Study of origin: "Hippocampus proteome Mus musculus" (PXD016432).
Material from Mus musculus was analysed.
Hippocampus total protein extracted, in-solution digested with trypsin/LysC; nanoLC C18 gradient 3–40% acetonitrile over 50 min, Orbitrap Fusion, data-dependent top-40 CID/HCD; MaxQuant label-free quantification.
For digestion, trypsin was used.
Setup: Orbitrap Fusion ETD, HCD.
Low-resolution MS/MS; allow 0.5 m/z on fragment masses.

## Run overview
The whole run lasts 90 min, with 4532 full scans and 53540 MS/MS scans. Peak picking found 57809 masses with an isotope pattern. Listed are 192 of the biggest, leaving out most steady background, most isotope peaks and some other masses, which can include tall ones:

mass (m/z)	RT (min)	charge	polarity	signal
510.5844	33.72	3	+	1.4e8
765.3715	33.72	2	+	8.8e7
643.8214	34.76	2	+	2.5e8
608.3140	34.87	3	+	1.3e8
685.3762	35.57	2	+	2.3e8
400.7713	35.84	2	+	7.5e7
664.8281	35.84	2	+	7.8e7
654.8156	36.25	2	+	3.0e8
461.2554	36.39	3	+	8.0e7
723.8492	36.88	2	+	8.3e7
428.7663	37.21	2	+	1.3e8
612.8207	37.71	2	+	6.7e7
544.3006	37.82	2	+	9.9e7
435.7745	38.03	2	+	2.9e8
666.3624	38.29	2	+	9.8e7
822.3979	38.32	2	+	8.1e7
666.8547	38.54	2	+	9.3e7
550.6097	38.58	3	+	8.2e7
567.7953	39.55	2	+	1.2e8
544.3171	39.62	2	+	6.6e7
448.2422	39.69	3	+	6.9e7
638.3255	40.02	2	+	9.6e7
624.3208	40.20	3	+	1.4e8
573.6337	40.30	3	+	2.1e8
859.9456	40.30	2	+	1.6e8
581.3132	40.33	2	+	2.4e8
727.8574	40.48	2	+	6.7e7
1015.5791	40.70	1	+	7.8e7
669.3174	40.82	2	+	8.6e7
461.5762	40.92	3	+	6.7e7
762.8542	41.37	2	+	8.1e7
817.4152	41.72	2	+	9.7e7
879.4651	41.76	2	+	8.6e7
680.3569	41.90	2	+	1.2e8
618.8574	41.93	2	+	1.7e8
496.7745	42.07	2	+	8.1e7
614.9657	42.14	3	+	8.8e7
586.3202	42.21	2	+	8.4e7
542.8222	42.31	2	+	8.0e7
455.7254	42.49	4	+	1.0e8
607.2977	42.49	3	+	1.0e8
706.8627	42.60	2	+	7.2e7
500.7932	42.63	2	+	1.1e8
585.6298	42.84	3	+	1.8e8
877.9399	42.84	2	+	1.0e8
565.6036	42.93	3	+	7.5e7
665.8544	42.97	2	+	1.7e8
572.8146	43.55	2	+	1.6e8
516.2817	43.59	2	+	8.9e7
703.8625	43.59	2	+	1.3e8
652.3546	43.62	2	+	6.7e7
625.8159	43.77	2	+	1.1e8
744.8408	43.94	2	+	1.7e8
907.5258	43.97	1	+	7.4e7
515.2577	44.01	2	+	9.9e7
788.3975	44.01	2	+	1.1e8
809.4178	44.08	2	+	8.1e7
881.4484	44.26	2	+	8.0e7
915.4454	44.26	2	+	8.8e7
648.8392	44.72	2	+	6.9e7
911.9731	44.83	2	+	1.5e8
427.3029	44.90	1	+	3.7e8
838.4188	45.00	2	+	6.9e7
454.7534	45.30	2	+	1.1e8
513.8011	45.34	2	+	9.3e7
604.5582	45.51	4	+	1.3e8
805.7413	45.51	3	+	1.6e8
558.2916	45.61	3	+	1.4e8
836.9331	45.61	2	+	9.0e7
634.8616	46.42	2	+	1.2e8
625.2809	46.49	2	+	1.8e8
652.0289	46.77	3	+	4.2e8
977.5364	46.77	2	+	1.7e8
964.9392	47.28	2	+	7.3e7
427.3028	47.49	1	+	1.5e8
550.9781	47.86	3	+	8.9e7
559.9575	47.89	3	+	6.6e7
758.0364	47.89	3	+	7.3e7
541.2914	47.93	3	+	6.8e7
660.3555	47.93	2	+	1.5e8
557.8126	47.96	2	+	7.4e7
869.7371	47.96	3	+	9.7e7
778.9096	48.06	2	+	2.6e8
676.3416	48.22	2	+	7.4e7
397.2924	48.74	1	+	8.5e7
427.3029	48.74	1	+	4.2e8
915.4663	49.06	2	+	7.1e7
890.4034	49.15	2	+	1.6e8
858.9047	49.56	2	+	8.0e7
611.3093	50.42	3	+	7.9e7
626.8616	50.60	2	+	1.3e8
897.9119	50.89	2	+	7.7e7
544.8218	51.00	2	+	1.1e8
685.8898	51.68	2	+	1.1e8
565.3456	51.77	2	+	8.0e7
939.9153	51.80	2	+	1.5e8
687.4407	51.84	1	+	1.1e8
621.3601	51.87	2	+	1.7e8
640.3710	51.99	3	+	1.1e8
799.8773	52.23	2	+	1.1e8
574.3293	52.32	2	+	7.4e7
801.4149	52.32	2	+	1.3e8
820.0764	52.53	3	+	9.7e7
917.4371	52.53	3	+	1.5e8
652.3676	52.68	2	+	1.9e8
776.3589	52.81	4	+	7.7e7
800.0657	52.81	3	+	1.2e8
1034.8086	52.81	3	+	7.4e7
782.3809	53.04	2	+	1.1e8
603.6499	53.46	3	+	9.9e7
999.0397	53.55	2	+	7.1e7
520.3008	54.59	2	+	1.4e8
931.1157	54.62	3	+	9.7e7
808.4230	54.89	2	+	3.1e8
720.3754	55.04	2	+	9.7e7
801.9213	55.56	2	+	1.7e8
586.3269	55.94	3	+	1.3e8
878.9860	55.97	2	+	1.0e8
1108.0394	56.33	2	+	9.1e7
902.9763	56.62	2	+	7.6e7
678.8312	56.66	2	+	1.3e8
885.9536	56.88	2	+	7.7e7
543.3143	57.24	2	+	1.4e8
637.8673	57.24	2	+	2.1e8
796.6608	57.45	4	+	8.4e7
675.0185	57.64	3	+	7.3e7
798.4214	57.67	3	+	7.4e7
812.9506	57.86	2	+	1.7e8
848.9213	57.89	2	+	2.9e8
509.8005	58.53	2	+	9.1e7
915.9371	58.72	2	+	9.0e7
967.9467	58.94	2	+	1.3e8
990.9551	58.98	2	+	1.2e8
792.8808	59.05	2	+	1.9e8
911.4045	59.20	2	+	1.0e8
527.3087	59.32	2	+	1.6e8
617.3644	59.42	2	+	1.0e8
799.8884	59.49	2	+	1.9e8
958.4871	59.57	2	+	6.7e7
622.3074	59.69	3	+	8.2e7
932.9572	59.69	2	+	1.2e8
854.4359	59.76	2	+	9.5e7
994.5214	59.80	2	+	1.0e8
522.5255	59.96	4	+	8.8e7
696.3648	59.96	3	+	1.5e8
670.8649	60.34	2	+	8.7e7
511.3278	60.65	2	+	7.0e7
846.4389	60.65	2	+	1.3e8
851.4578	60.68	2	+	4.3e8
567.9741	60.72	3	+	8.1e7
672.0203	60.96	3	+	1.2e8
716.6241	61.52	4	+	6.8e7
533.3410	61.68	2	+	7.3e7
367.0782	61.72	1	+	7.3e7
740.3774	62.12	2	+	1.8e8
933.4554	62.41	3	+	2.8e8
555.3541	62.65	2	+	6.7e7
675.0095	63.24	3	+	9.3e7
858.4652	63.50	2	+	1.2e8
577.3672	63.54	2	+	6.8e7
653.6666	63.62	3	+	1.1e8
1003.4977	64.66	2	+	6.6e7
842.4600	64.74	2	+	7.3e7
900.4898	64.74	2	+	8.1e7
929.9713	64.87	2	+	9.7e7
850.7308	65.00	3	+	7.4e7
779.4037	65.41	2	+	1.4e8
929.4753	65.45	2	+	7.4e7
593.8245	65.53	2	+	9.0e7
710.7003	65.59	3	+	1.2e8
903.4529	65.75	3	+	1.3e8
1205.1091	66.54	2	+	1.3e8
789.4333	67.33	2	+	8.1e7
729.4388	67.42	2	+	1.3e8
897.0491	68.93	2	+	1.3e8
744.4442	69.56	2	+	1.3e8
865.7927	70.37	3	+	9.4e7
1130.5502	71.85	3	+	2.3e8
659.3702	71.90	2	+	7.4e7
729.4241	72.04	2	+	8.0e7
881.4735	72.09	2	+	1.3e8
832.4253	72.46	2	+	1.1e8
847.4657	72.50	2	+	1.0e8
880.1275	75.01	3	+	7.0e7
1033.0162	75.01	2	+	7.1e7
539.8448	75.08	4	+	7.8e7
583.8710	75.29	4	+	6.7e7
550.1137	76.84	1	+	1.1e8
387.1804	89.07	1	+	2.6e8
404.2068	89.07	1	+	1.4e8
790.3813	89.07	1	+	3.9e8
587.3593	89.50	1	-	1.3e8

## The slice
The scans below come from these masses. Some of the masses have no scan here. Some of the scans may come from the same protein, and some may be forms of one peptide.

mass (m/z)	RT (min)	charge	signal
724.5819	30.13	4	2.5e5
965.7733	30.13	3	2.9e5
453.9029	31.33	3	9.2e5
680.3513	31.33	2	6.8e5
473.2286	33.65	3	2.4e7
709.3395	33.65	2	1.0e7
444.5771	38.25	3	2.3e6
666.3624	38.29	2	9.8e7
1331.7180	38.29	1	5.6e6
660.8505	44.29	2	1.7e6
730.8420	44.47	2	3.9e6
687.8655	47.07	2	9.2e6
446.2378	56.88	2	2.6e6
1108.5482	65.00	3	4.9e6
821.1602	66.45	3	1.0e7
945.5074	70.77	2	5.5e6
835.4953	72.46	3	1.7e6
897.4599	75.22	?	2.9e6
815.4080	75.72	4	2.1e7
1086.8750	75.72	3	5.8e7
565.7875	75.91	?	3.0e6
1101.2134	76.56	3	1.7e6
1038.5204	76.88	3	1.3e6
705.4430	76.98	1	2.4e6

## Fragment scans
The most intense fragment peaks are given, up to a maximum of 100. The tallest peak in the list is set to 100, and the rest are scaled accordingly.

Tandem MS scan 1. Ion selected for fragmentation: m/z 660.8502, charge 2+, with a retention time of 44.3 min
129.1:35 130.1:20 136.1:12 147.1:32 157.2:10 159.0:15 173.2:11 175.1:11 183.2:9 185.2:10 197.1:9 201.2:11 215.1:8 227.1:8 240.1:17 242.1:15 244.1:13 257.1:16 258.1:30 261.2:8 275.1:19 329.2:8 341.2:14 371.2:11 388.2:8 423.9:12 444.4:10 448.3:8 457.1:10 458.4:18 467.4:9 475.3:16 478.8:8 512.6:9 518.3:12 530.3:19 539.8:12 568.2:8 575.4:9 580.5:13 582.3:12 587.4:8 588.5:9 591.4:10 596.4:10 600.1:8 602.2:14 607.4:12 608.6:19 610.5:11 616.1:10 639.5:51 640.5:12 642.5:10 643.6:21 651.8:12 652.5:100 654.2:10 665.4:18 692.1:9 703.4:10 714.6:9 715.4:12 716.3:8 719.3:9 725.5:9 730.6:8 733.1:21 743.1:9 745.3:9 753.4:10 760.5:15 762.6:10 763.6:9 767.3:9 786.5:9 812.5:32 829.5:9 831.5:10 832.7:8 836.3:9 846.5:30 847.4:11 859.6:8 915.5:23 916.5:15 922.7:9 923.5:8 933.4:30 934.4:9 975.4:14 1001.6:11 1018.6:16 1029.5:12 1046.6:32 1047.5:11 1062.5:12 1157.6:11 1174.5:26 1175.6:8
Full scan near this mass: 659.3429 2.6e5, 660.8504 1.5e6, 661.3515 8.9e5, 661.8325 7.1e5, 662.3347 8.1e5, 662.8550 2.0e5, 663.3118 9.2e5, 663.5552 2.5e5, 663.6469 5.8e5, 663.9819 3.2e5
Putative IDs:
  (carb)-RFDEAALSIQK (75%)
  another sequence or form (25%)
Protein: Gamma-soluble NSF attachment protein (Napg, Q9CWZ7), if the peptide is right
Explained peaks: y1 = 147.1, y2 = 275.1, y3 = 388.2, y4 = 475.3, y5 = 588.5, y8 = 859.6, b4 = 591.4, b7 = 846.5, b8 = 933.4, b9 = 1046.6, b10 = 1174.5, y1-H2O = 129.1, y2-H2O = 257.1, y2-NH3 = 258.1, y3-NH3 = 371.2, b2-H2O = 329.2, b8-H2O = 915.5, b9-NH3 = 1029.5, b10-NH3 = 1157.6, precursor-H2O^2 = 651.8, b7 M+1 = 847.4, b8 M+1 = 934.4, b9 M+1 = 1047.5, b10 M+1 = 1175.6

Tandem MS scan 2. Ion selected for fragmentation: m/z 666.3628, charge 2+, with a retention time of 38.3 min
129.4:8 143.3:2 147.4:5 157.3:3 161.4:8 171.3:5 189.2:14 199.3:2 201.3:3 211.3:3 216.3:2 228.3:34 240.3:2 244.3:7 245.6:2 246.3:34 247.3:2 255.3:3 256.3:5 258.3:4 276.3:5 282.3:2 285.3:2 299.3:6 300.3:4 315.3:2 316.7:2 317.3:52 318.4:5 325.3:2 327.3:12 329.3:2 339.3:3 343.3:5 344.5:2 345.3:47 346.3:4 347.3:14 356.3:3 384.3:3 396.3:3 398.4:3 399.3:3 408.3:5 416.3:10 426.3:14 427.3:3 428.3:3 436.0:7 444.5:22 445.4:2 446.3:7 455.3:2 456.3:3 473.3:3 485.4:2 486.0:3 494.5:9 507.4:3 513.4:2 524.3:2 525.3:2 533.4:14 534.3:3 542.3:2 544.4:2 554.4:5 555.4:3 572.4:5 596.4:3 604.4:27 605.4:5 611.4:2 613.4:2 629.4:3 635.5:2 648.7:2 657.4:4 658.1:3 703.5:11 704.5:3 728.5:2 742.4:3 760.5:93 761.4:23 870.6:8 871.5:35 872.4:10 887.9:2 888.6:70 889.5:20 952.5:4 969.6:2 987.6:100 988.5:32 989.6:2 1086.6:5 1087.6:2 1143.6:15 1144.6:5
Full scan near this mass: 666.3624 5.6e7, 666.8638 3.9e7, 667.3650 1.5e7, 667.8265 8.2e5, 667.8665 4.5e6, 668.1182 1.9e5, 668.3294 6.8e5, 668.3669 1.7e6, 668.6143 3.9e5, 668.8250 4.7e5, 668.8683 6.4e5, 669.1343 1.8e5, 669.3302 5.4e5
Putative IDs:
  TSGVVQGVASVAEK (99%)
Protein: Beta-synuclein (Sncb, Q91ZZ3)
Explained peaks: y2 = 276.3, y3 = 347.3, y4 = 446.3, y5 = 533.4, y6 = 604.4, y7 = 703.5, y8 = 760.5, y9 = 888.6, y10 = 987.6, y10^2 = 494.5, y11 = 1086.6, y12 = 1143.6, b2 = 189.2, b3 = 246.3, b4 = 345.3, b6 = 572.4, b7 = 629.4, b8 = 728.5, y2-H2O = 258.3, y3-H2O = 329.3, y8-H2O = 742.4, y9-H2O = 870.6, y9-NH3 = 871.5, y10-H2O = 969.6, b3-H2O = 228.3, b4-H2O = 327.3, b5-H2O = 426.3, b6-H2O = 554.4, b7-H2O = 611.4, a4 = 317.3, a5 = 416.3, a6 = 544.4, y5 M+1 = 534.3, y6 M+1 = 605.4, y7 M+1 = 704.5, y8 M+1 = 761.4, y9-NH3 M+1 = 872.4, y9 M+1 = 889.5, y10 M+1 = 988.5, y11 M+1 = 1087.6, y12 M+1 = 1144.6

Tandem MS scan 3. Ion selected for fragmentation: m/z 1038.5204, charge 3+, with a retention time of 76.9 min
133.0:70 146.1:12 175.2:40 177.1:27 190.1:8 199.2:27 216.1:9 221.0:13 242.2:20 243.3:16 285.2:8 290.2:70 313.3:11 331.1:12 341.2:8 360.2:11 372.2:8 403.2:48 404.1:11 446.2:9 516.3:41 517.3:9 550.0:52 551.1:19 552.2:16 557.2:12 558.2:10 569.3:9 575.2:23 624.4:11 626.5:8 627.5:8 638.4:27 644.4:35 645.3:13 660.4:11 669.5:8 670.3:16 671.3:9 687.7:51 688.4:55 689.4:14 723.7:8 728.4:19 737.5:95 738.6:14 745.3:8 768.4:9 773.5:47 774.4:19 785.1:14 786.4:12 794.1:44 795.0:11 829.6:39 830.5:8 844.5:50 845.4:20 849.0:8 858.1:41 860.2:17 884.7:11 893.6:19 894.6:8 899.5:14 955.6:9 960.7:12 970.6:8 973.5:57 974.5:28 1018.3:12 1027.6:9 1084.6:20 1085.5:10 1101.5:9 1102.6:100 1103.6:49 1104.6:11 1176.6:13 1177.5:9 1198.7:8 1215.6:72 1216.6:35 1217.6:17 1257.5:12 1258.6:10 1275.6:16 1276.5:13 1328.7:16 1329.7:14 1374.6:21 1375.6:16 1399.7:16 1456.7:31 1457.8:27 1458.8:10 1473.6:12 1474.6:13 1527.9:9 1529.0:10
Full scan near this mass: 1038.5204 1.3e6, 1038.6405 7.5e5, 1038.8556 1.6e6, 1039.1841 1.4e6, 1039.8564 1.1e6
Putative IDs:
  SQDDEIGDGTTGVVVLAGALLEEAEQLLDR (99%)
Protein: T-complex protein 1 subunit epsilon (Cct5, P80316)
Explained peaks: y1 = 175.2, y2 = 290.2, y3 = 403.2, y4 = 516.3, y5 = 644.4, y6 = 773.5, y7 = 844.5, y8 = 973.5, y9 = 1102.6, y10 = 1215.6, y11 = 1328.7, y12 = 1399.7, y13 = 1456.7, y14 = 1527.9, b2 = 216.1, b3 = 331.1, b4 = 446.2, b5 = 575.2, b6 = 688.4, b7 = 745.3, b10 = 1018.3, b12 = 1176.6, b13 = 1275.6, b14 = 1374.6, b15 = 1473.6, b15^2 = 737.5, b16^2 = 794.1, b17^2 = 829.6, b18^2 = 858.1, b19^2 = 893.6, y10-NH3 = 1198.7, b5-H2O = 557.2, b6-H2O = 670.3, b11-H2O = 1101.5, b13-H2O = 1257.5, b18-H2O^2 = 849.0, b19-H2O^2 = 884.7, y3 M+1 = 404.1, y4 M+1 = 517.3, y5 M+1 = 645.3, b6-H2O M+1 = 671.3, b6 M+1 = 689.4, y6 M+1 = 774.4, y7 M+1 = 845.4, y8 M+1 = 974.5, y9 M+1 = 1103.6, b12 M+1 = 1177.5, y10 M+1 = 1216.6, b13-H2O M+1 = 1258.6, b13 M+1 = 1276.5, y11 M+1 = 1329.7, b14 M+1 = 1375.6, y13 M+1 = 1457.8, b15 M+1 = 1474.6, y14 M+1 = 1529.0

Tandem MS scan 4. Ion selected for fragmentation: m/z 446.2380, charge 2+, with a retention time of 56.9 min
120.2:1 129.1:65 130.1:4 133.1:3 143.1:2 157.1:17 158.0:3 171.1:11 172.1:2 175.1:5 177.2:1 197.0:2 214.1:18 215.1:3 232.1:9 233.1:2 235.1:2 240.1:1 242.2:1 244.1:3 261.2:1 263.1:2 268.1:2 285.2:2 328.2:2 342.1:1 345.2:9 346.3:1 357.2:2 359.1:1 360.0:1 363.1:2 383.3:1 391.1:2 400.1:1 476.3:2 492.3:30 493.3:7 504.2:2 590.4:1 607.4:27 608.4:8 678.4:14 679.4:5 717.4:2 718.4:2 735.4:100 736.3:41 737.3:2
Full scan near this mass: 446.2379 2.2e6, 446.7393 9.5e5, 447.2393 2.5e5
Putative IDs:
  (carb)-IGADFLGR (80%)
  another sequence or form (20%)
Protein: Aspartate aminotransferase, cytoplasmic (Got1, P05201), if the peptide is right
Explained peaks: y1 = 175.1, y2 = 232.1, y3 = 345.2, y4 = 492.3, y5 = 607.4, y6 = 678.4, y7 = 735.4, b1 = 157.1, b2 = 214.1, y7-NH3 = 718.4, b3-NH3 = 268.1, a1 = 129.1, y4 M+1 = 493.3, y5 M+1 = 608.4, y6 M+1 = 679.4, y7 M+1 = 736.3

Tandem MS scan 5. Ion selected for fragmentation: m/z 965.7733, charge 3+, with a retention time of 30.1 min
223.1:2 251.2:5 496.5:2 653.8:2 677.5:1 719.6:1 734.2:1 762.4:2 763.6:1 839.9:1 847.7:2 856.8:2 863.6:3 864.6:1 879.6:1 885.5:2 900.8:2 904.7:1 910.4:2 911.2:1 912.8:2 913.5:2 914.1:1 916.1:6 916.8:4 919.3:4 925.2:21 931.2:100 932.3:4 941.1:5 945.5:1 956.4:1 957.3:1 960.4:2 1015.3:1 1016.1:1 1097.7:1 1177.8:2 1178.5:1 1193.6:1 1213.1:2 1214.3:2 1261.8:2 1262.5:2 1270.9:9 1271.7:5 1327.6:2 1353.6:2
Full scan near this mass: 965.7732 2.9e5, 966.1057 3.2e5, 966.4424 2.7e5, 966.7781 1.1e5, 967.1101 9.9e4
Putative IDs:
  HLDAC(cam)ETM(cam)GNATAIC(cam)SDKTGTLTTNR (10%)
  HLD(cam)AC(cam)ETMGNATAIC(cam)SDKTGTLTTNR (10%)
  (cam)-HLDAC(cam)ETMGNATAIC(cam)SDKTGTLTTNR (5%)
  HLDAC(cam)E(cam)TMGNATAIC(cam)SDKTGTLTTNR (5%)
  another sequence or form (70%)
Protein: Plasma membrane calcium-transporting ATPase 2 (Atp2b2, Q9R0K7), if the peptide is right
Explained peaks, taking the likeliest candidate: y8 = 863.6, y9^2 = 496.5, y12 = 1353.6, y18^2 = 941.1, b2 = 251.2, a2 = 223.1, y8 M+1 = 864.6

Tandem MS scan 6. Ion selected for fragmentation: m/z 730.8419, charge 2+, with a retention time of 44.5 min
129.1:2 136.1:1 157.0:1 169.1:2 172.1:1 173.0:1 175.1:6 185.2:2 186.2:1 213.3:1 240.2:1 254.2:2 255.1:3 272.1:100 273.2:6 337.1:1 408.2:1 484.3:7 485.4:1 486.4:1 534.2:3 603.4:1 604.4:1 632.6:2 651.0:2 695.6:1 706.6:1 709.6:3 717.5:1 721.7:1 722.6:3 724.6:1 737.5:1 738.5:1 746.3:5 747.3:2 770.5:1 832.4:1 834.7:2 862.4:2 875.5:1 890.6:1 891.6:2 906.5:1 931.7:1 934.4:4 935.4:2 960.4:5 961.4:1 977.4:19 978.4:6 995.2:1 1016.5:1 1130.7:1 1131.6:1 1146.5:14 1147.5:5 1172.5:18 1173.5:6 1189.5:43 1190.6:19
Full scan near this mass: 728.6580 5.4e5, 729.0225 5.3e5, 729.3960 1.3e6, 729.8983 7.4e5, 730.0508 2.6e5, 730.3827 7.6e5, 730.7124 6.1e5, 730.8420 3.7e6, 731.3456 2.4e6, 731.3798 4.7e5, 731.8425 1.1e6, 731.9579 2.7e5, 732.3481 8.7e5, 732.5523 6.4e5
Putative IDs:
  (carb)-LTADFRDDPDPR (85%)
  another sequence or form (15%)
Protein: Aspartate aminotransferase, cytoplasmic (Got1, P05201)
Explained peaks: y1 = 175.1, y2 = 272.1, y4 = 484.3, b8 = 977.4, b10 = 1189.5, y2-NH3 = 255.1, b8-NH3 = 960.4, b10-NH3 = 1172.5, a1 = 129.1, y4 M+1 = 485.4, b8-NH3 M+1 = 961.4, b8 M+1 = 978.4, b10-NH3 M+1 = 1173.5, b10 M+1 = 1190.6

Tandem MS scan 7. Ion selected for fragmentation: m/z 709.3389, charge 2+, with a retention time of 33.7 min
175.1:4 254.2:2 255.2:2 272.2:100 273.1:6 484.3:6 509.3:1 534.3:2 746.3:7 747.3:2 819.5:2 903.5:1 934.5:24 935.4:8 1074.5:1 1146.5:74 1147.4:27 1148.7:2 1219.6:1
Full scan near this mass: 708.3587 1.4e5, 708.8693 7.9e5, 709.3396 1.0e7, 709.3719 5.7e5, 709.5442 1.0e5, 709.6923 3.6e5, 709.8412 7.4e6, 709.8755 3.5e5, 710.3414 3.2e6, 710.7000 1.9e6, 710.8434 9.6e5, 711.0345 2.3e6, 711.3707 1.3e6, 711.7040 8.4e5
Compared with scan 6, this peptide measures about 43.01 Da lighter. The peaks in common include that scan's y1, y2 and y4. Shifted by that mass: scan 6's b8 to 934.5, b10 to 1146.5.
Putative IDs:
  LTADFRDDPDPR (90%)
Protein: Aspartate aminotransferase, cytoplasmic (Got1, P05201)
Explained peaks: y1 = 175.1, y2 = 272.2, y4 = 484.3, b7 = 819.5, b8 = 934.5, b10 = 1146.5, y2-H2O = 254.2, y2-NH3 = 255.2, b8 M+1 = 935.4, b10 M+1 = 1147.4

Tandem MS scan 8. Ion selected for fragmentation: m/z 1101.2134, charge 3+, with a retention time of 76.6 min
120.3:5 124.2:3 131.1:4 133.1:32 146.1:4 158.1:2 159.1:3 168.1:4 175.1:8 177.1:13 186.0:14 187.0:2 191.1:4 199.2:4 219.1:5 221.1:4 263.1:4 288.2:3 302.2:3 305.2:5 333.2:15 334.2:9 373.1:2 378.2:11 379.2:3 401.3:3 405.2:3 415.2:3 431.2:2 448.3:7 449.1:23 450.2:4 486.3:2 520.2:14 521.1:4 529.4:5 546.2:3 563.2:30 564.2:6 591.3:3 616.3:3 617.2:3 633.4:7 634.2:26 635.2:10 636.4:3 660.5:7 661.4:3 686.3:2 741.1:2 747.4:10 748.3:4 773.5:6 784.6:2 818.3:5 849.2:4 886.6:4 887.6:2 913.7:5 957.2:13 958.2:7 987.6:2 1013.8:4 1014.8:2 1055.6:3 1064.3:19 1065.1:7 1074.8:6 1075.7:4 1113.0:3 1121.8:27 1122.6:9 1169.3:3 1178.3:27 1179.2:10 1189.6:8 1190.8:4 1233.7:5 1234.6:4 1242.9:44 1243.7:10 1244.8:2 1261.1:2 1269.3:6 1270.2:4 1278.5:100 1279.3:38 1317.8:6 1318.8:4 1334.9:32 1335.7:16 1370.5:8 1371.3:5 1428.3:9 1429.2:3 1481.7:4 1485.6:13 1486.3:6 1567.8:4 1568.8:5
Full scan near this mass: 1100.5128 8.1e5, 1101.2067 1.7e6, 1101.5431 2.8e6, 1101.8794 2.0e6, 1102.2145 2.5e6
Putative IDs:
  (carb)-AAFDDAIAELDTLSEESYKDSTLIMQLLR (85%)
  another sequence or form (15%)
Protein: 14-3-3 protein epsilon (Ywhae, P62259)
Explained peaks: y1 = 175.1, y2 = 288.2, y3 = 401.3, y4 = 529.4, y5 = 660.5, y6 = 773.5, y7 = 886.6, y8 = 987.6, y9 = 1074.8, y10 = 1189.6, y11 = 1317.8, y13 = 1567.8, y14^2 = 849.2, y15^2 = 913.7, y16^2 = 957.2, y18^2 = 1064.3, y19^2 = 1121.8, y20^2 = 1178.3, y21^2 = 1242.9, y22^2 = 1278.5, y23^2 = 1334.9, y26^2 = 1485.6, b2 = 186.0, b3 = 333.2, b4 = 448.3, b5 = 563.2, b6 = 634.2, b7 = 747.4, b8 = 818.3, b2-H2O = 168.1, b6-H2O = 616.3, a3 = 305.2, b5 M+1 = 564.2, b6 M+1 = 635.2, y5 M+1 = 661.4, b7 M+1 = 748.3, y7 M+1 = 887.6, y9 M+1 = 1075.7, y10 M+1 = 1190.8, y11 M+1 = 1318.8

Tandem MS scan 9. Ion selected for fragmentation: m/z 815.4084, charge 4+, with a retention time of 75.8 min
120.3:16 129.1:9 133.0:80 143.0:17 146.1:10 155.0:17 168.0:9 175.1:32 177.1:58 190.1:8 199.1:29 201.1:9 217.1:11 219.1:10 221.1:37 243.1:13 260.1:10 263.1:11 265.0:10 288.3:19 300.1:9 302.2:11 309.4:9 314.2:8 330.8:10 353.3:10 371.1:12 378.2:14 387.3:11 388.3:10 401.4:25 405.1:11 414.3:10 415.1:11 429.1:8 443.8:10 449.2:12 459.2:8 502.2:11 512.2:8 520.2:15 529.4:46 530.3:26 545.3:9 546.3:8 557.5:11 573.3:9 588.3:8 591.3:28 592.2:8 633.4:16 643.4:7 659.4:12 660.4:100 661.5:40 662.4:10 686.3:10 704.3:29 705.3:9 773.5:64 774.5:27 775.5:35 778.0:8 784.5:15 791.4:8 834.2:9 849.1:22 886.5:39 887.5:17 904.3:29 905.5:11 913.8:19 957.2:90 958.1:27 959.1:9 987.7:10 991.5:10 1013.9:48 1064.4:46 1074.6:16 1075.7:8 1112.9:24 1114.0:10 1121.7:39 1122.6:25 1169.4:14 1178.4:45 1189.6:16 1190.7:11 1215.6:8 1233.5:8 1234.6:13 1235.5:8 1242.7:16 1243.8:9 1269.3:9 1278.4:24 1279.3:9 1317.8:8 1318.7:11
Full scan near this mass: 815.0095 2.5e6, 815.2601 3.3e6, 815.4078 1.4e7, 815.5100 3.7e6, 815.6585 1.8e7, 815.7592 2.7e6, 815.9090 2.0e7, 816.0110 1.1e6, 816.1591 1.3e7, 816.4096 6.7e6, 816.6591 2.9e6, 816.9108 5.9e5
Relative to scan 8, the neutral mass is about 43.01 Da lighter. Recurring here: that scan's y11, y14^2, y16^2, y18^2, y19^2, y20^2, y21^2 and y22^2. Shifted by that mass: that scan's b2 to 143.0, b4 to 405.1, b5 to 520.2, b6 to 591.3, b7 to 704.3.
Putative IDs:
  AAFDDAIAELDTLSEESYKDSTLIMQLLR (99%)
Protein: 14-3-3 protein epsilon (Ywhae, P62259)
Explained peaks: y1 = 175.1, y2 = 288.3, y3 = 401.4, y4 = 529.4, y5 = 660.4, y5^2 = 330.8, y6 = 773.5, y7 = 886.5, y8 = 987.7, y9 = 1074.6, y10 = 1189.6, y11 = 1317.8, y11^2 = 659.4, y13^2 = 784.5, y14^2 = 849.1, y16^2 = 957.2, y17^2 = 1013.9, y18^2 = 1064.4, y19^2 = 1121.7, y20^2 = 1178.4, y21^2 = 1242.7, y22^2 = 1278.4, b2 = 143.0, b4 = 405.1, b5 = 520.2, b6 = 591.3, b7 = 704.3, b9 = 904.3, b12 = 1233.5, y5-NH3 = 643.4, b5-H2O = 502.2, b6-H2O = 573.3, b12-H2O = 1215.6, y15^2 or y24^3 = 913.8, b6 M+1 = 592.2, y5 M+1 = 661.5, b7 M+1 = 705.3, y6 M+1 = 774.5, y7 M+1 = 887.5, b9 M+1 = 905.5, y9 M+1 = 1075.7, y10 M+1 = 1190.7

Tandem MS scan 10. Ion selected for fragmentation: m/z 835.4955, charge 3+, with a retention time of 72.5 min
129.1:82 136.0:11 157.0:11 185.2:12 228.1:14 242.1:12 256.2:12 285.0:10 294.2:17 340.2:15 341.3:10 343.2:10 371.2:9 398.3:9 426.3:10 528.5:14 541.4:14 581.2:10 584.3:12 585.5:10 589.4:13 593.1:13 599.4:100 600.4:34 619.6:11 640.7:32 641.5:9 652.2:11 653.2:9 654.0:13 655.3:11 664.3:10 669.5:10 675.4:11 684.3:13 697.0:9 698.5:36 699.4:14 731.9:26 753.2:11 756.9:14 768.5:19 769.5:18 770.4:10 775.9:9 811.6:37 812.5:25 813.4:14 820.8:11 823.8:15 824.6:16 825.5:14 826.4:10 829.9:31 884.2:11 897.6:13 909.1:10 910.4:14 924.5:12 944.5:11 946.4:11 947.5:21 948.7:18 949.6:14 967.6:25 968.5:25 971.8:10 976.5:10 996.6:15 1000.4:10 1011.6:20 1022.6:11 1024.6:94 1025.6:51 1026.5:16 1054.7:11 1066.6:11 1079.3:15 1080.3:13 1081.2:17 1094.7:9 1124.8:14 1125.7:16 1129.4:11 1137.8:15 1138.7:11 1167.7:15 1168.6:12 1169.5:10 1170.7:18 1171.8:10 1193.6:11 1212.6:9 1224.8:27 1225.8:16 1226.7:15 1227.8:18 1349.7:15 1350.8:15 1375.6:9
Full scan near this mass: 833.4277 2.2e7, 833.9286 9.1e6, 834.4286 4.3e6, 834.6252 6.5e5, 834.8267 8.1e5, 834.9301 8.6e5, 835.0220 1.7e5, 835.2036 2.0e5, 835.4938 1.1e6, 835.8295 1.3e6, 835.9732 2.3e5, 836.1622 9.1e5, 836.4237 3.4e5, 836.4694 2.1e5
Putative IDs:
  (carb)-IKPTTLQVENISIGGVLVPLELK (60%)
  another sequence or form (40%)
Protein: CB1 cannabinoid receptor-interacting protein 1 (Cnrip1, Q5M8N0), if the peptide is right
Explained peaks: y5 = 599.4, y6 = 698.5, y7 = 811.6, y9 = 967.6, y10 = 1024.6, y11 = 1137.8, y12 = 1224.8, y13^2 = 669.5, y19^2 = 1011.6, b1 = 157.0, b8 = 924.5, b10 = 1167.7, b11^2 = 640.7, y3-H2O = 371.2, b12-H2O = 1349.7, a1 or y1-H2O = 129.1, b5 or b10^2 = 584.3, precursor-H2O^3 = 829.9, y5 M+1 = 600.4, y6 M+1 = 699.4, y10 M+1 = 1025.6, y11 M+1 = 1138.7, b10 M+1 = 1168.6, y12 M+1 = 1225.8

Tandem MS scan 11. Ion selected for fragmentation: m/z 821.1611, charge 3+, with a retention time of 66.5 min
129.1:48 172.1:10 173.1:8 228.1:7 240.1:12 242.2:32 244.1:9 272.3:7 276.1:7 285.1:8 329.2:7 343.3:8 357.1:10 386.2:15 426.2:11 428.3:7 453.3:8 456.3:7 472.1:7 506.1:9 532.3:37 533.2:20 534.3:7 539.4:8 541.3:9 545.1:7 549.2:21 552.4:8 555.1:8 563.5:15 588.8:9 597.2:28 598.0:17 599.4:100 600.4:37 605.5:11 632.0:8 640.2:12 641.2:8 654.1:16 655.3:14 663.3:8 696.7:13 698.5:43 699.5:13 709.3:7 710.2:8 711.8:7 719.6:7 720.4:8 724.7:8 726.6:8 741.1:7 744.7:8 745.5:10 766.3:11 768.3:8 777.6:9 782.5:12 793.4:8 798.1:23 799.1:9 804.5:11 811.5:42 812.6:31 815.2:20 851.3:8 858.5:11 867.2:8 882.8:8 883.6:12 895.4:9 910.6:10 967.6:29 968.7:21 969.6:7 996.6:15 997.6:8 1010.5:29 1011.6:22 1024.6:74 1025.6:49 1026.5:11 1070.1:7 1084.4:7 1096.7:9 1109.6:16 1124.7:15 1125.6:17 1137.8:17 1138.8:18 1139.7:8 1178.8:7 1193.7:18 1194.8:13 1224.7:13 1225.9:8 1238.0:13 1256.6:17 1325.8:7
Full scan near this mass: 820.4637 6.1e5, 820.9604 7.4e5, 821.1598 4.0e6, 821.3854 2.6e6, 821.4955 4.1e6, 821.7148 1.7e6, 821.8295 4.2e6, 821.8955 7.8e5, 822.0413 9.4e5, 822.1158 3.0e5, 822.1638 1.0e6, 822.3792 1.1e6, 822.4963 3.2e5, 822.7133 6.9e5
Putative IDs:
  IKPTTLQVENISIGGVLVPLELK (99%)
Protein: CB1 cannabinoid receptor-interacting protein 1 (Cnrip1, Q5M8N0)
Explained peaks: y5 = 599.4, y6 = 698.5, y7 = 811.5, y8 = 910.6, y9 = 967.6, y10 = 1024.6, y11 = 1137.8, y12 = 1224.7, y14^2 = 726.6, b2 = 242.2, b5 = 541.3, b7 = 782.5, b9 = 1010.5, b10 = 1124.7, b13^2 = 719.6, b17^2 = 882.8, y1-H2O = 129.1, y7-H2O = 793.4, precursor-H2O^3 = 815.2, y5 M+1 = 600.4, y6 M+1 = 699.5, y9 M+1 = 968.7, y10 M+1 = 1025.6, y12 M+1 = 1225.9

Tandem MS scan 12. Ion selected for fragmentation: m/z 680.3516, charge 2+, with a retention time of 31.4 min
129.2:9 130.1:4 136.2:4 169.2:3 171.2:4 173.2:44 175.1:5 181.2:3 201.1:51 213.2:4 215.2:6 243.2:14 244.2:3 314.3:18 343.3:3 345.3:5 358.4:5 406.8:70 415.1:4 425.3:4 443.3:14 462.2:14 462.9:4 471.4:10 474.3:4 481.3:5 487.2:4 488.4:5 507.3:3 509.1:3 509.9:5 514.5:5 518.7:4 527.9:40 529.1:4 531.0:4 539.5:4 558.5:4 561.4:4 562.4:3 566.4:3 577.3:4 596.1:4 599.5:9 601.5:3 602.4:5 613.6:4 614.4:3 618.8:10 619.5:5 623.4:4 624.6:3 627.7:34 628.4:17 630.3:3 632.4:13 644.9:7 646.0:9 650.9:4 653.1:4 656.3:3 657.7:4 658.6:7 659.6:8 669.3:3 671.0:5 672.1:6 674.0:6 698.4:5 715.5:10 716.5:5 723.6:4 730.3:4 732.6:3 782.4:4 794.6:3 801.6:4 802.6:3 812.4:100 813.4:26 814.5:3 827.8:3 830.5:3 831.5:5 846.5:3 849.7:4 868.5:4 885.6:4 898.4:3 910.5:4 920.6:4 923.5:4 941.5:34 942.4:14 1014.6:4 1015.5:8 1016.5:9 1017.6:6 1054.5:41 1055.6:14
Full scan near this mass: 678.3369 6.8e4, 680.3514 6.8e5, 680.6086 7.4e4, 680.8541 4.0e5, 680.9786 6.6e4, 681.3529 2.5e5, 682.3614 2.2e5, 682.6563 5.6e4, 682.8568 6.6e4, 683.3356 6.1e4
Putative IDs:
  KDVMLQNGETPK (90%)
Protein: Chromodomain-helicase-DNA-binding protein 4 (Chd4, Q6PDQ2)
Explained peaks: y3 = 345.3, b3 = 343.3, b6 = 715.5, b9 = 1015.5, y1-H2O = 129.2, y6-NH3 = 628.4, y6-H2O^2 = 314.3, b6-NH3 = 698.4, b7-NH3 = 812.4, b6 M+1 = 716.5, b7-NH3 M+1 = 813.4

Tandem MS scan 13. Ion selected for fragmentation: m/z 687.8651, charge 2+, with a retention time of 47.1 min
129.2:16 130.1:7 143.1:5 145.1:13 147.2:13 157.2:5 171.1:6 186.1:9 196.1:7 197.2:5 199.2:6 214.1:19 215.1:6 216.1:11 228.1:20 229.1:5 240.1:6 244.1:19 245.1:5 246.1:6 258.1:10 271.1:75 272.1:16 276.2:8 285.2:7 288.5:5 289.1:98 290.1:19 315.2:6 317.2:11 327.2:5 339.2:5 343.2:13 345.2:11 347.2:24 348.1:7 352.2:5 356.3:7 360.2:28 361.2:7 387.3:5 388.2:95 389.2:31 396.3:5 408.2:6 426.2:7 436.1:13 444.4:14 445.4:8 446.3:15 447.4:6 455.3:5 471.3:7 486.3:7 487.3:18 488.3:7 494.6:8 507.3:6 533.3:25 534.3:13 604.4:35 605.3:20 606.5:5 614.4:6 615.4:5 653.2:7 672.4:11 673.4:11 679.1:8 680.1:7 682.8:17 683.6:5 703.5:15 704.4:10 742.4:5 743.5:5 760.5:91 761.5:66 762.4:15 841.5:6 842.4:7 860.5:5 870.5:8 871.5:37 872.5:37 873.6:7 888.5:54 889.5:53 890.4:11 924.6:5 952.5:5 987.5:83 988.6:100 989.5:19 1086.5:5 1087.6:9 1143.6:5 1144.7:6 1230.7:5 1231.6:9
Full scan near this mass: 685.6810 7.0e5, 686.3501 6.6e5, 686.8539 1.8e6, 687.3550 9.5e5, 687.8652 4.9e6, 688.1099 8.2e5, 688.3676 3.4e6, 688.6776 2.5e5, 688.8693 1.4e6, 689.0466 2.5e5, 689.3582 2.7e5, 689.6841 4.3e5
Against scan 2, the neutral mass is about 43.00 Da heavier. Shared peaks include that scan's y6, y7, y8, y9, y10, y10^2, y11 and y12. Moved by the same mass: that scan's b3 to 289.1, b4 to 388.2, b7 to 672.4.
Putative IDs:
  (carb)-TSGVVQGVASVAEK (90%)
Protein: Beta-synuclein (Sncb, Q91ZZ3)
Explained peaks: y1 = 147.2, y2 = 276.2, y3 = 347.2, y4 = 446.3, y5 = 533.3, y6 = 604.4, y7 = 703.5, y7^2 = 352.2, y8 = 760.5, y9 = 888.5, y10 = 987.5, y10^2 = 494.6, y11 = 1086.5, y12 = 1143.6, y13 = 1230.7, b1 = 145.1, b3 = 289.1, b4 = 388.2, b5 = 487.3, b7 = 672.4, b9 = 842.4, y1-H2O = 129.2, y2-H2O = 258.1, y8-H2O = 742.4, y9-H2O = 870.5, y9-NH3 = 871.5, b2-H2O = 214.1, b3-H2O = 271.1, a4 = 360.2, b4 M+1 = 389.2, y4 M+1 = 447.4, b5 M+1 = 488.3

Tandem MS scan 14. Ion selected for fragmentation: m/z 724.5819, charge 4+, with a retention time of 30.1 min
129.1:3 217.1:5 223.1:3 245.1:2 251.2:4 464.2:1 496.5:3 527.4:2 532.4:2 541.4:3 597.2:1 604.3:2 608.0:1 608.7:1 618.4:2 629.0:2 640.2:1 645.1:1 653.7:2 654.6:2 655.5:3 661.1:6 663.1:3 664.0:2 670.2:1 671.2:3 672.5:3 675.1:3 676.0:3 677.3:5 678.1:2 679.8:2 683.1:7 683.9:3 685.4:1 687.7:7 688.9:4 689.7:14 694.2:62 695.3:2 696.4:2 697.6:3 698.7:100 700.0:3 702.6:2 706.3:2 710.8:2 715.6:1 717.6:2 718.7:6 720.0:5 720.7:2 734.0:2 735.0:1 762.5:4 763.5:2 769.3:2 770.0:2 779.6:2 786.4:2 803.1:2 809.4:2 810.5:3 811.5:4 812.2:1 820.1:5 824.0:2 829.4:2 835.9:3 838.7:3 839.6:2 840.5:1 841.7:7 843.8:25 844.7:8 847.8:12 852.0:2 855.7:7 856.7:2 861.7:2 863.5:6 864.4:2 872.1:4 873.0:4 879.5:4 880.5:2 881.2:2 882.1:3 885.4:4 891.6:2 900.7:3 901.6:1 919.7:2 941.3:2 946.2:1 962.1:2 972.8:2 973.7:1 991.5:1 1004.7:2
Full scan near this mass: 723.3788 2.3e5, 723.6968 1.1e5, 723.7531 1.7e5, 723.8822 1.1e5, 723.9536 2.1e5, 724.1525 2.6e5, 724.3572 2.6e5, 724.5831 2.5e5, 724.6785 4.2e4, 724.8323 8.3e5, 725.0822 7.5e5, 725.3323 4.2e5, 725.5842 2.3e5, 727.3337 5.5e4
Putative IDs:
  HLDAC(cam)ETM(cam)GNATAIC(cam)SDKTGTLTTNR (70%)
  another sequence or form (30%)
Protein: Plasma membrane calcium-transporting ATPase 2 (Atp2b2, Q9R0K7), if the peptide is right
Explained peaks: y7 = 762.5, y8 = 863.5, y13^2 = 734.0, y15^2 = 820.1, y16^2 = 855.7, b2 = 251.2, y7 M+1 = 763.5, y8 M+1 = 864.4

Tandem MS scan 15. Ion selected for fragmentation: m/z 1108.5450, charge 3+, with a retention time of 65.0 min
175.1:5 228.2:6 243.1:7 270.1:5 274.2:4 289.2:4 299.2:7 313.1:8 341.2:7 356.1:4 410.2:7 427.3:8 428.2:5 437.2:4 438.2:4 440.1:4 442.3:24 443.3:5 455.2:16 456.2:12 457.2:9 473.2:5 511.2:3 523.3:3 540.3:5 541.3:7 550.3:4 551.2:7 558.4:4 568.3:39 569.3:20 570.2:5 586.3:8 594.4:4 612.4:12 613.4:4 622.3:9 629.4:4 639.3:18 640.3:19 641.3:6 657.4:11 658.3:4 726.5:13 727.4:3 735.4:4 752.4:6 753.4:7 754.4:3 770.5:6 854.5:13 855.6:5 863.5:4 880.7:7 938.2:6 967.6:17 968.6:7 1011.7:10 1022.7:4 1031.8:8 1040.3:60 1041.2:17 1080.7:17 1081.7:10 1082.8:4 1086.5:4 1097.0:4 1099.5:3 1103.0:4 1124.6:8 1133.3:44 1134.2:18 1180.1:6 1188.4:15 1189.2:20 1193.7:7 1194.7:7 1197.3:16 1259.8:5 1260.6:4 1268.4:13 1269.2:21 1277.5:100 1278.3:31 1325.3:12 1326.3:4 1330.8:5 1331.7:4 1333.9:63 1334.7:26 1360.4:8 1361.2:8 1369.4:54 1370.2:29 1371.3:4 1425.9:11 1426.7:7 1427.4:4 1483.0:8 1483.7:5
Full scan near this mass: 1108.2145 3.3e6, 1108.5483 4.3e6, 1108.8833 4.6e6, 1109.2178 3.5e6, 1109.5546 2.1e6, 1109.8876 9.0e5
Putative IDs:
  ETGANLAIC(cam)Q(deam)WGFDDEANHLLLQNGLPAVR (45%)
  ETGANLAIC(cam)QWGFDDEANHLLLQNGLPAVR isolated at M+1 (25%)
  ETGANLAIC(cam)QWGFDDEAN(deam)HLLLQNGLPAVR (20%)
Protein: T-complex protein 1 subunit epsilon (Cct5, P80316)
Explained peaks, taking the likeliest candidate: y1 = 175.1, y2 = 274.2, y4 = 442.3, y6 = 612.4, y7 = 726.5, y8 = 854.5, y9 = 967.6, y10 = 1080.7, y11 = 1193.7, y12 = 1330.8, y16^2 = 880.7, y17^2 = 938.2, y18^2 = 1011.7, y19^2 = 1040.3, y20^2 = 1133.3, y22^2 = 1277.5, y23^2 = 1333.9, y24^2 = 1369.4, b5 = 473.2, b6 = 586.3, b7 = 657.4, b8 = 770.5, y6-H2O = 594.4, y23-H2O^2 = 1325.3, b3-H2O = 270.1, b4-H2O = 341.2, b5-H2O = 455.2, b6-H2O = 568.3, b7-H2O = 639.3, b7-NH3 = 640.3, b8-H2O = 752.4, b8-NH3 = 753.4, a7 = 629.4, y28^3 or y19-NH3^2 = 1031.8, y4 M+1 = 443.3, y6 M+1 = 613.4, b7-NH3 M+1 = 641.3, b7 M+1 = 658.3, y7 M+1 = 727.4, b8-NH3 M+1 = 754.4, y8 M+1 = 855.6, y9 M+1 = 968.6, y10 M+1 = 1081.7, y11 M+1 = 1194.7, y12 M+1 = 1331.7

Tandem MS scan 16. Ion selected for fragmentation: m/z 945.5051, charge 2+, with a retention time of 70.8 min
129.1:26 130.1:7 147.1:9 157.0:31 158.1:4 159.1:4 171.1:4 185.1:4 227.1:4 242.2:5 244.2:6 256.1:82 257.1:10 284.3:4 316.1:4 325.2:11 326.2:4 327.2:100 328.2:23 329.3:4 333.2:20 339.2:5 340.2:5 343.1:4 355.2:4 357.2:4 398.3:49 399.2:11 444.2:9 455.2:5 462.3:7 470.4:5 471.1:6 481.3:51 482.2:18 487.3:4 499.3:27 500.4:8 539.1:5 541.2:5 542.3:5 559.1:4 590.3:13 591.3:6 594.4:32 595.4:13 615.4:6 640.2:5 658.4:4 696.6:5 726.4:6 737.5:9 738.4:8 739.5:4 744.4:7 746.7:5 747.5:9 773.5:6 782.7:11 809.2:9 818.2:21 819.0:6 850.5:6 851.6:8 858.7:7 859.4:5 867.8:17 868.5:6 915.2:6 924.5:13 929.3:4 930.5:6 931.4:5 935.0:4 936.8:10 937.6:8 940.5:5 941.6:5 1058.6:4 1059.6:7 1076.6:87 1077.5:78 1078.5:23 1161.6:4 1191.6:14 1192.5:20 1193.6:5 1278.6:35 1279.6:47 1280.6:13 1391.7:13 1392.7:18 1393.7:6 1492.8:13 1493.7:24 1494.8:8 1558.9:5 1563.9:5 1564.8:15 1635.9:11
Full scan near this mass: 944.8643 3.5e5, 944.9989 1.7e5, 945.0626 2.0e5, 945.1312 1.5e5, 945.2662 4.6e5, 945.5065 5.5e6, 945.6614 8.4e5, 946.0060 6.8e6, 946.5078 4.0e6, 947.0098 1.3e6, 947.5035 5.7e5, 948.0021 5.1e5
Putative IDs:
  (carb)-IVAATLSDPELFKEWK (90%)
Protein: Aspartate aminotransferase, cytoplasmic (Got1, P05201)
Explained peaks: y1 = 147.1, y2 = 333.2, y3 = 462.3, y4 = 590.3, y5 = 737.5, y6 = 850.5, y8 = 1076.6, y9 = 1191.6, y10 = 1278.6, y11 = 1391.7, y12 = 1492.8, y13 = 1563.9, y13^2 = 782.7, y14^2 = 818.2, y15^2 = 867.8, b1 = 157.0, b2 = 256.1, b3 = 327.2, b4 = 398.3, b5 = 499.3, y2-NH3 = 316.1, y3-H2O = 444.2, y8-H2O = 1058.6, y8-NH3 = 1059.6, b5-H2O = 481.3, b6-H2O = 594.4, a1 or y1-H2O = 129.1, b4 M+1 = 399.2, b5-H2O M+1 = 482.2, b5 M+1 = 500.4, y4 M+1 = 591.3, b6-H2O M+1 = 595.4

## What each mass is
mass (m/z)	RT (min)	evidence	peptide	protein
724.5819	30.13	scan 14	HLDAC(cam)ETM(cam)GNATAIC(cam)SDKTGTLTTNR (uncertain)	Atp2b2, if the peptide is right
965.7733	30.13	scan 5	HLDAC(cam)ETM(cam)GNATAIC(cam)SDKTGTLTTNR (only a guess)	Atp2b2, if the peptide is right
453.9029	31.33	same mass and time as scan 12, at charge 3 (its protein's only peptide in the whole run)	KDVMLQNGETPK	Chd4 (rests on one peptide)
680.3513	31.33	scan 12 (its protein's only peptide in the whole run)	KDVMLQNGETPK	Chd4 (rests on one peptide)
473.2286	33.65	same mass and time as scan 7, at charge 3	LTADFRDDPDPR	Got1
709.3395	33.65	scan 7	LTADFRDDPDPR	Got1
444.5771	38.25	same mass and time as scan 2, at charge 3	TSGVVQGVASVAEK	Sncb
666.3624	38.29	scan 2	TSGVVQGVASVAEK	Sncb
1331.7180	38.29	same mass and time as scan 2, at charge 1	TSGVVQGVASVAEK	Sncb
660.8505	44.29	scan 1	(carb)-RFDEAALSIQK (uncertain)	Napg, if the peptide is right
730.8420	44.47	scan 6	(carb)-LTADFRDDPDPR	Got1
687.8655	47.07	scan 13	(carb)-TSGVVQGVASVAEK	Sncb
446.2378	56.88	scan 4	(carb)-IGADFLGR (uncertain)	Got1, if the peptide is right
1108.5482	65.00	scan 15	ETGANLAIC(cam)Q(deam)WGFDDEANHLLLQNGLPAVR (modification uncertain)	Cct5
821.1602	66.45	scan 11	IKPTTLQVENISIGGVLVPLELK	Cnrip1
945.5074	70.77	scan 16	(carb)-IVAATLSDPELFKEWK	Got1
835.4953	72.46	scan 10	(carb)-IKPTTLQVENISIGGVLVPLELK (uncertain)	Cnrip1, if the peptide is right
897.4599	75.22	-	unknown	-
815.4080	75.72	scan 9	AAFDDAIAELDTLSEESYKDSTLIMQLLR	Ywhae
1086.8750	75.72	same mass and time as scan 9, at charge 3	AAFDDAIAELDTLSEESYKDSTLIMQLLR	Ywhae
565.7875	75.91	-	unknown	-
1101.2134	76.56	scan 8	(carb)-AAFDDAIAELDTLSEESYKDSTLIMQLLR	Ywhae
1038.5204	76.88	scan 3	SQDDEIGDGTTGVVVLAGALLEEAEQLLDR	Cct5
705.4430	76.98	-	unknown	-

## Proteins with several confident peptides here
- Scans 3 and 15: 2 peptides of T-complex protein 1 subunit epsilon (Cct5, P80316). These scans cover residues 97-126 and 294-323 of its 541 residues.
- Scans 6, 7 and 16: 2 peptides of Aspartate aminotransferase, cytoplasmic (Got1, P05201). These scans cover residues 21-32 and 306-321 of its 413 residues. Scan 4 may belong here too.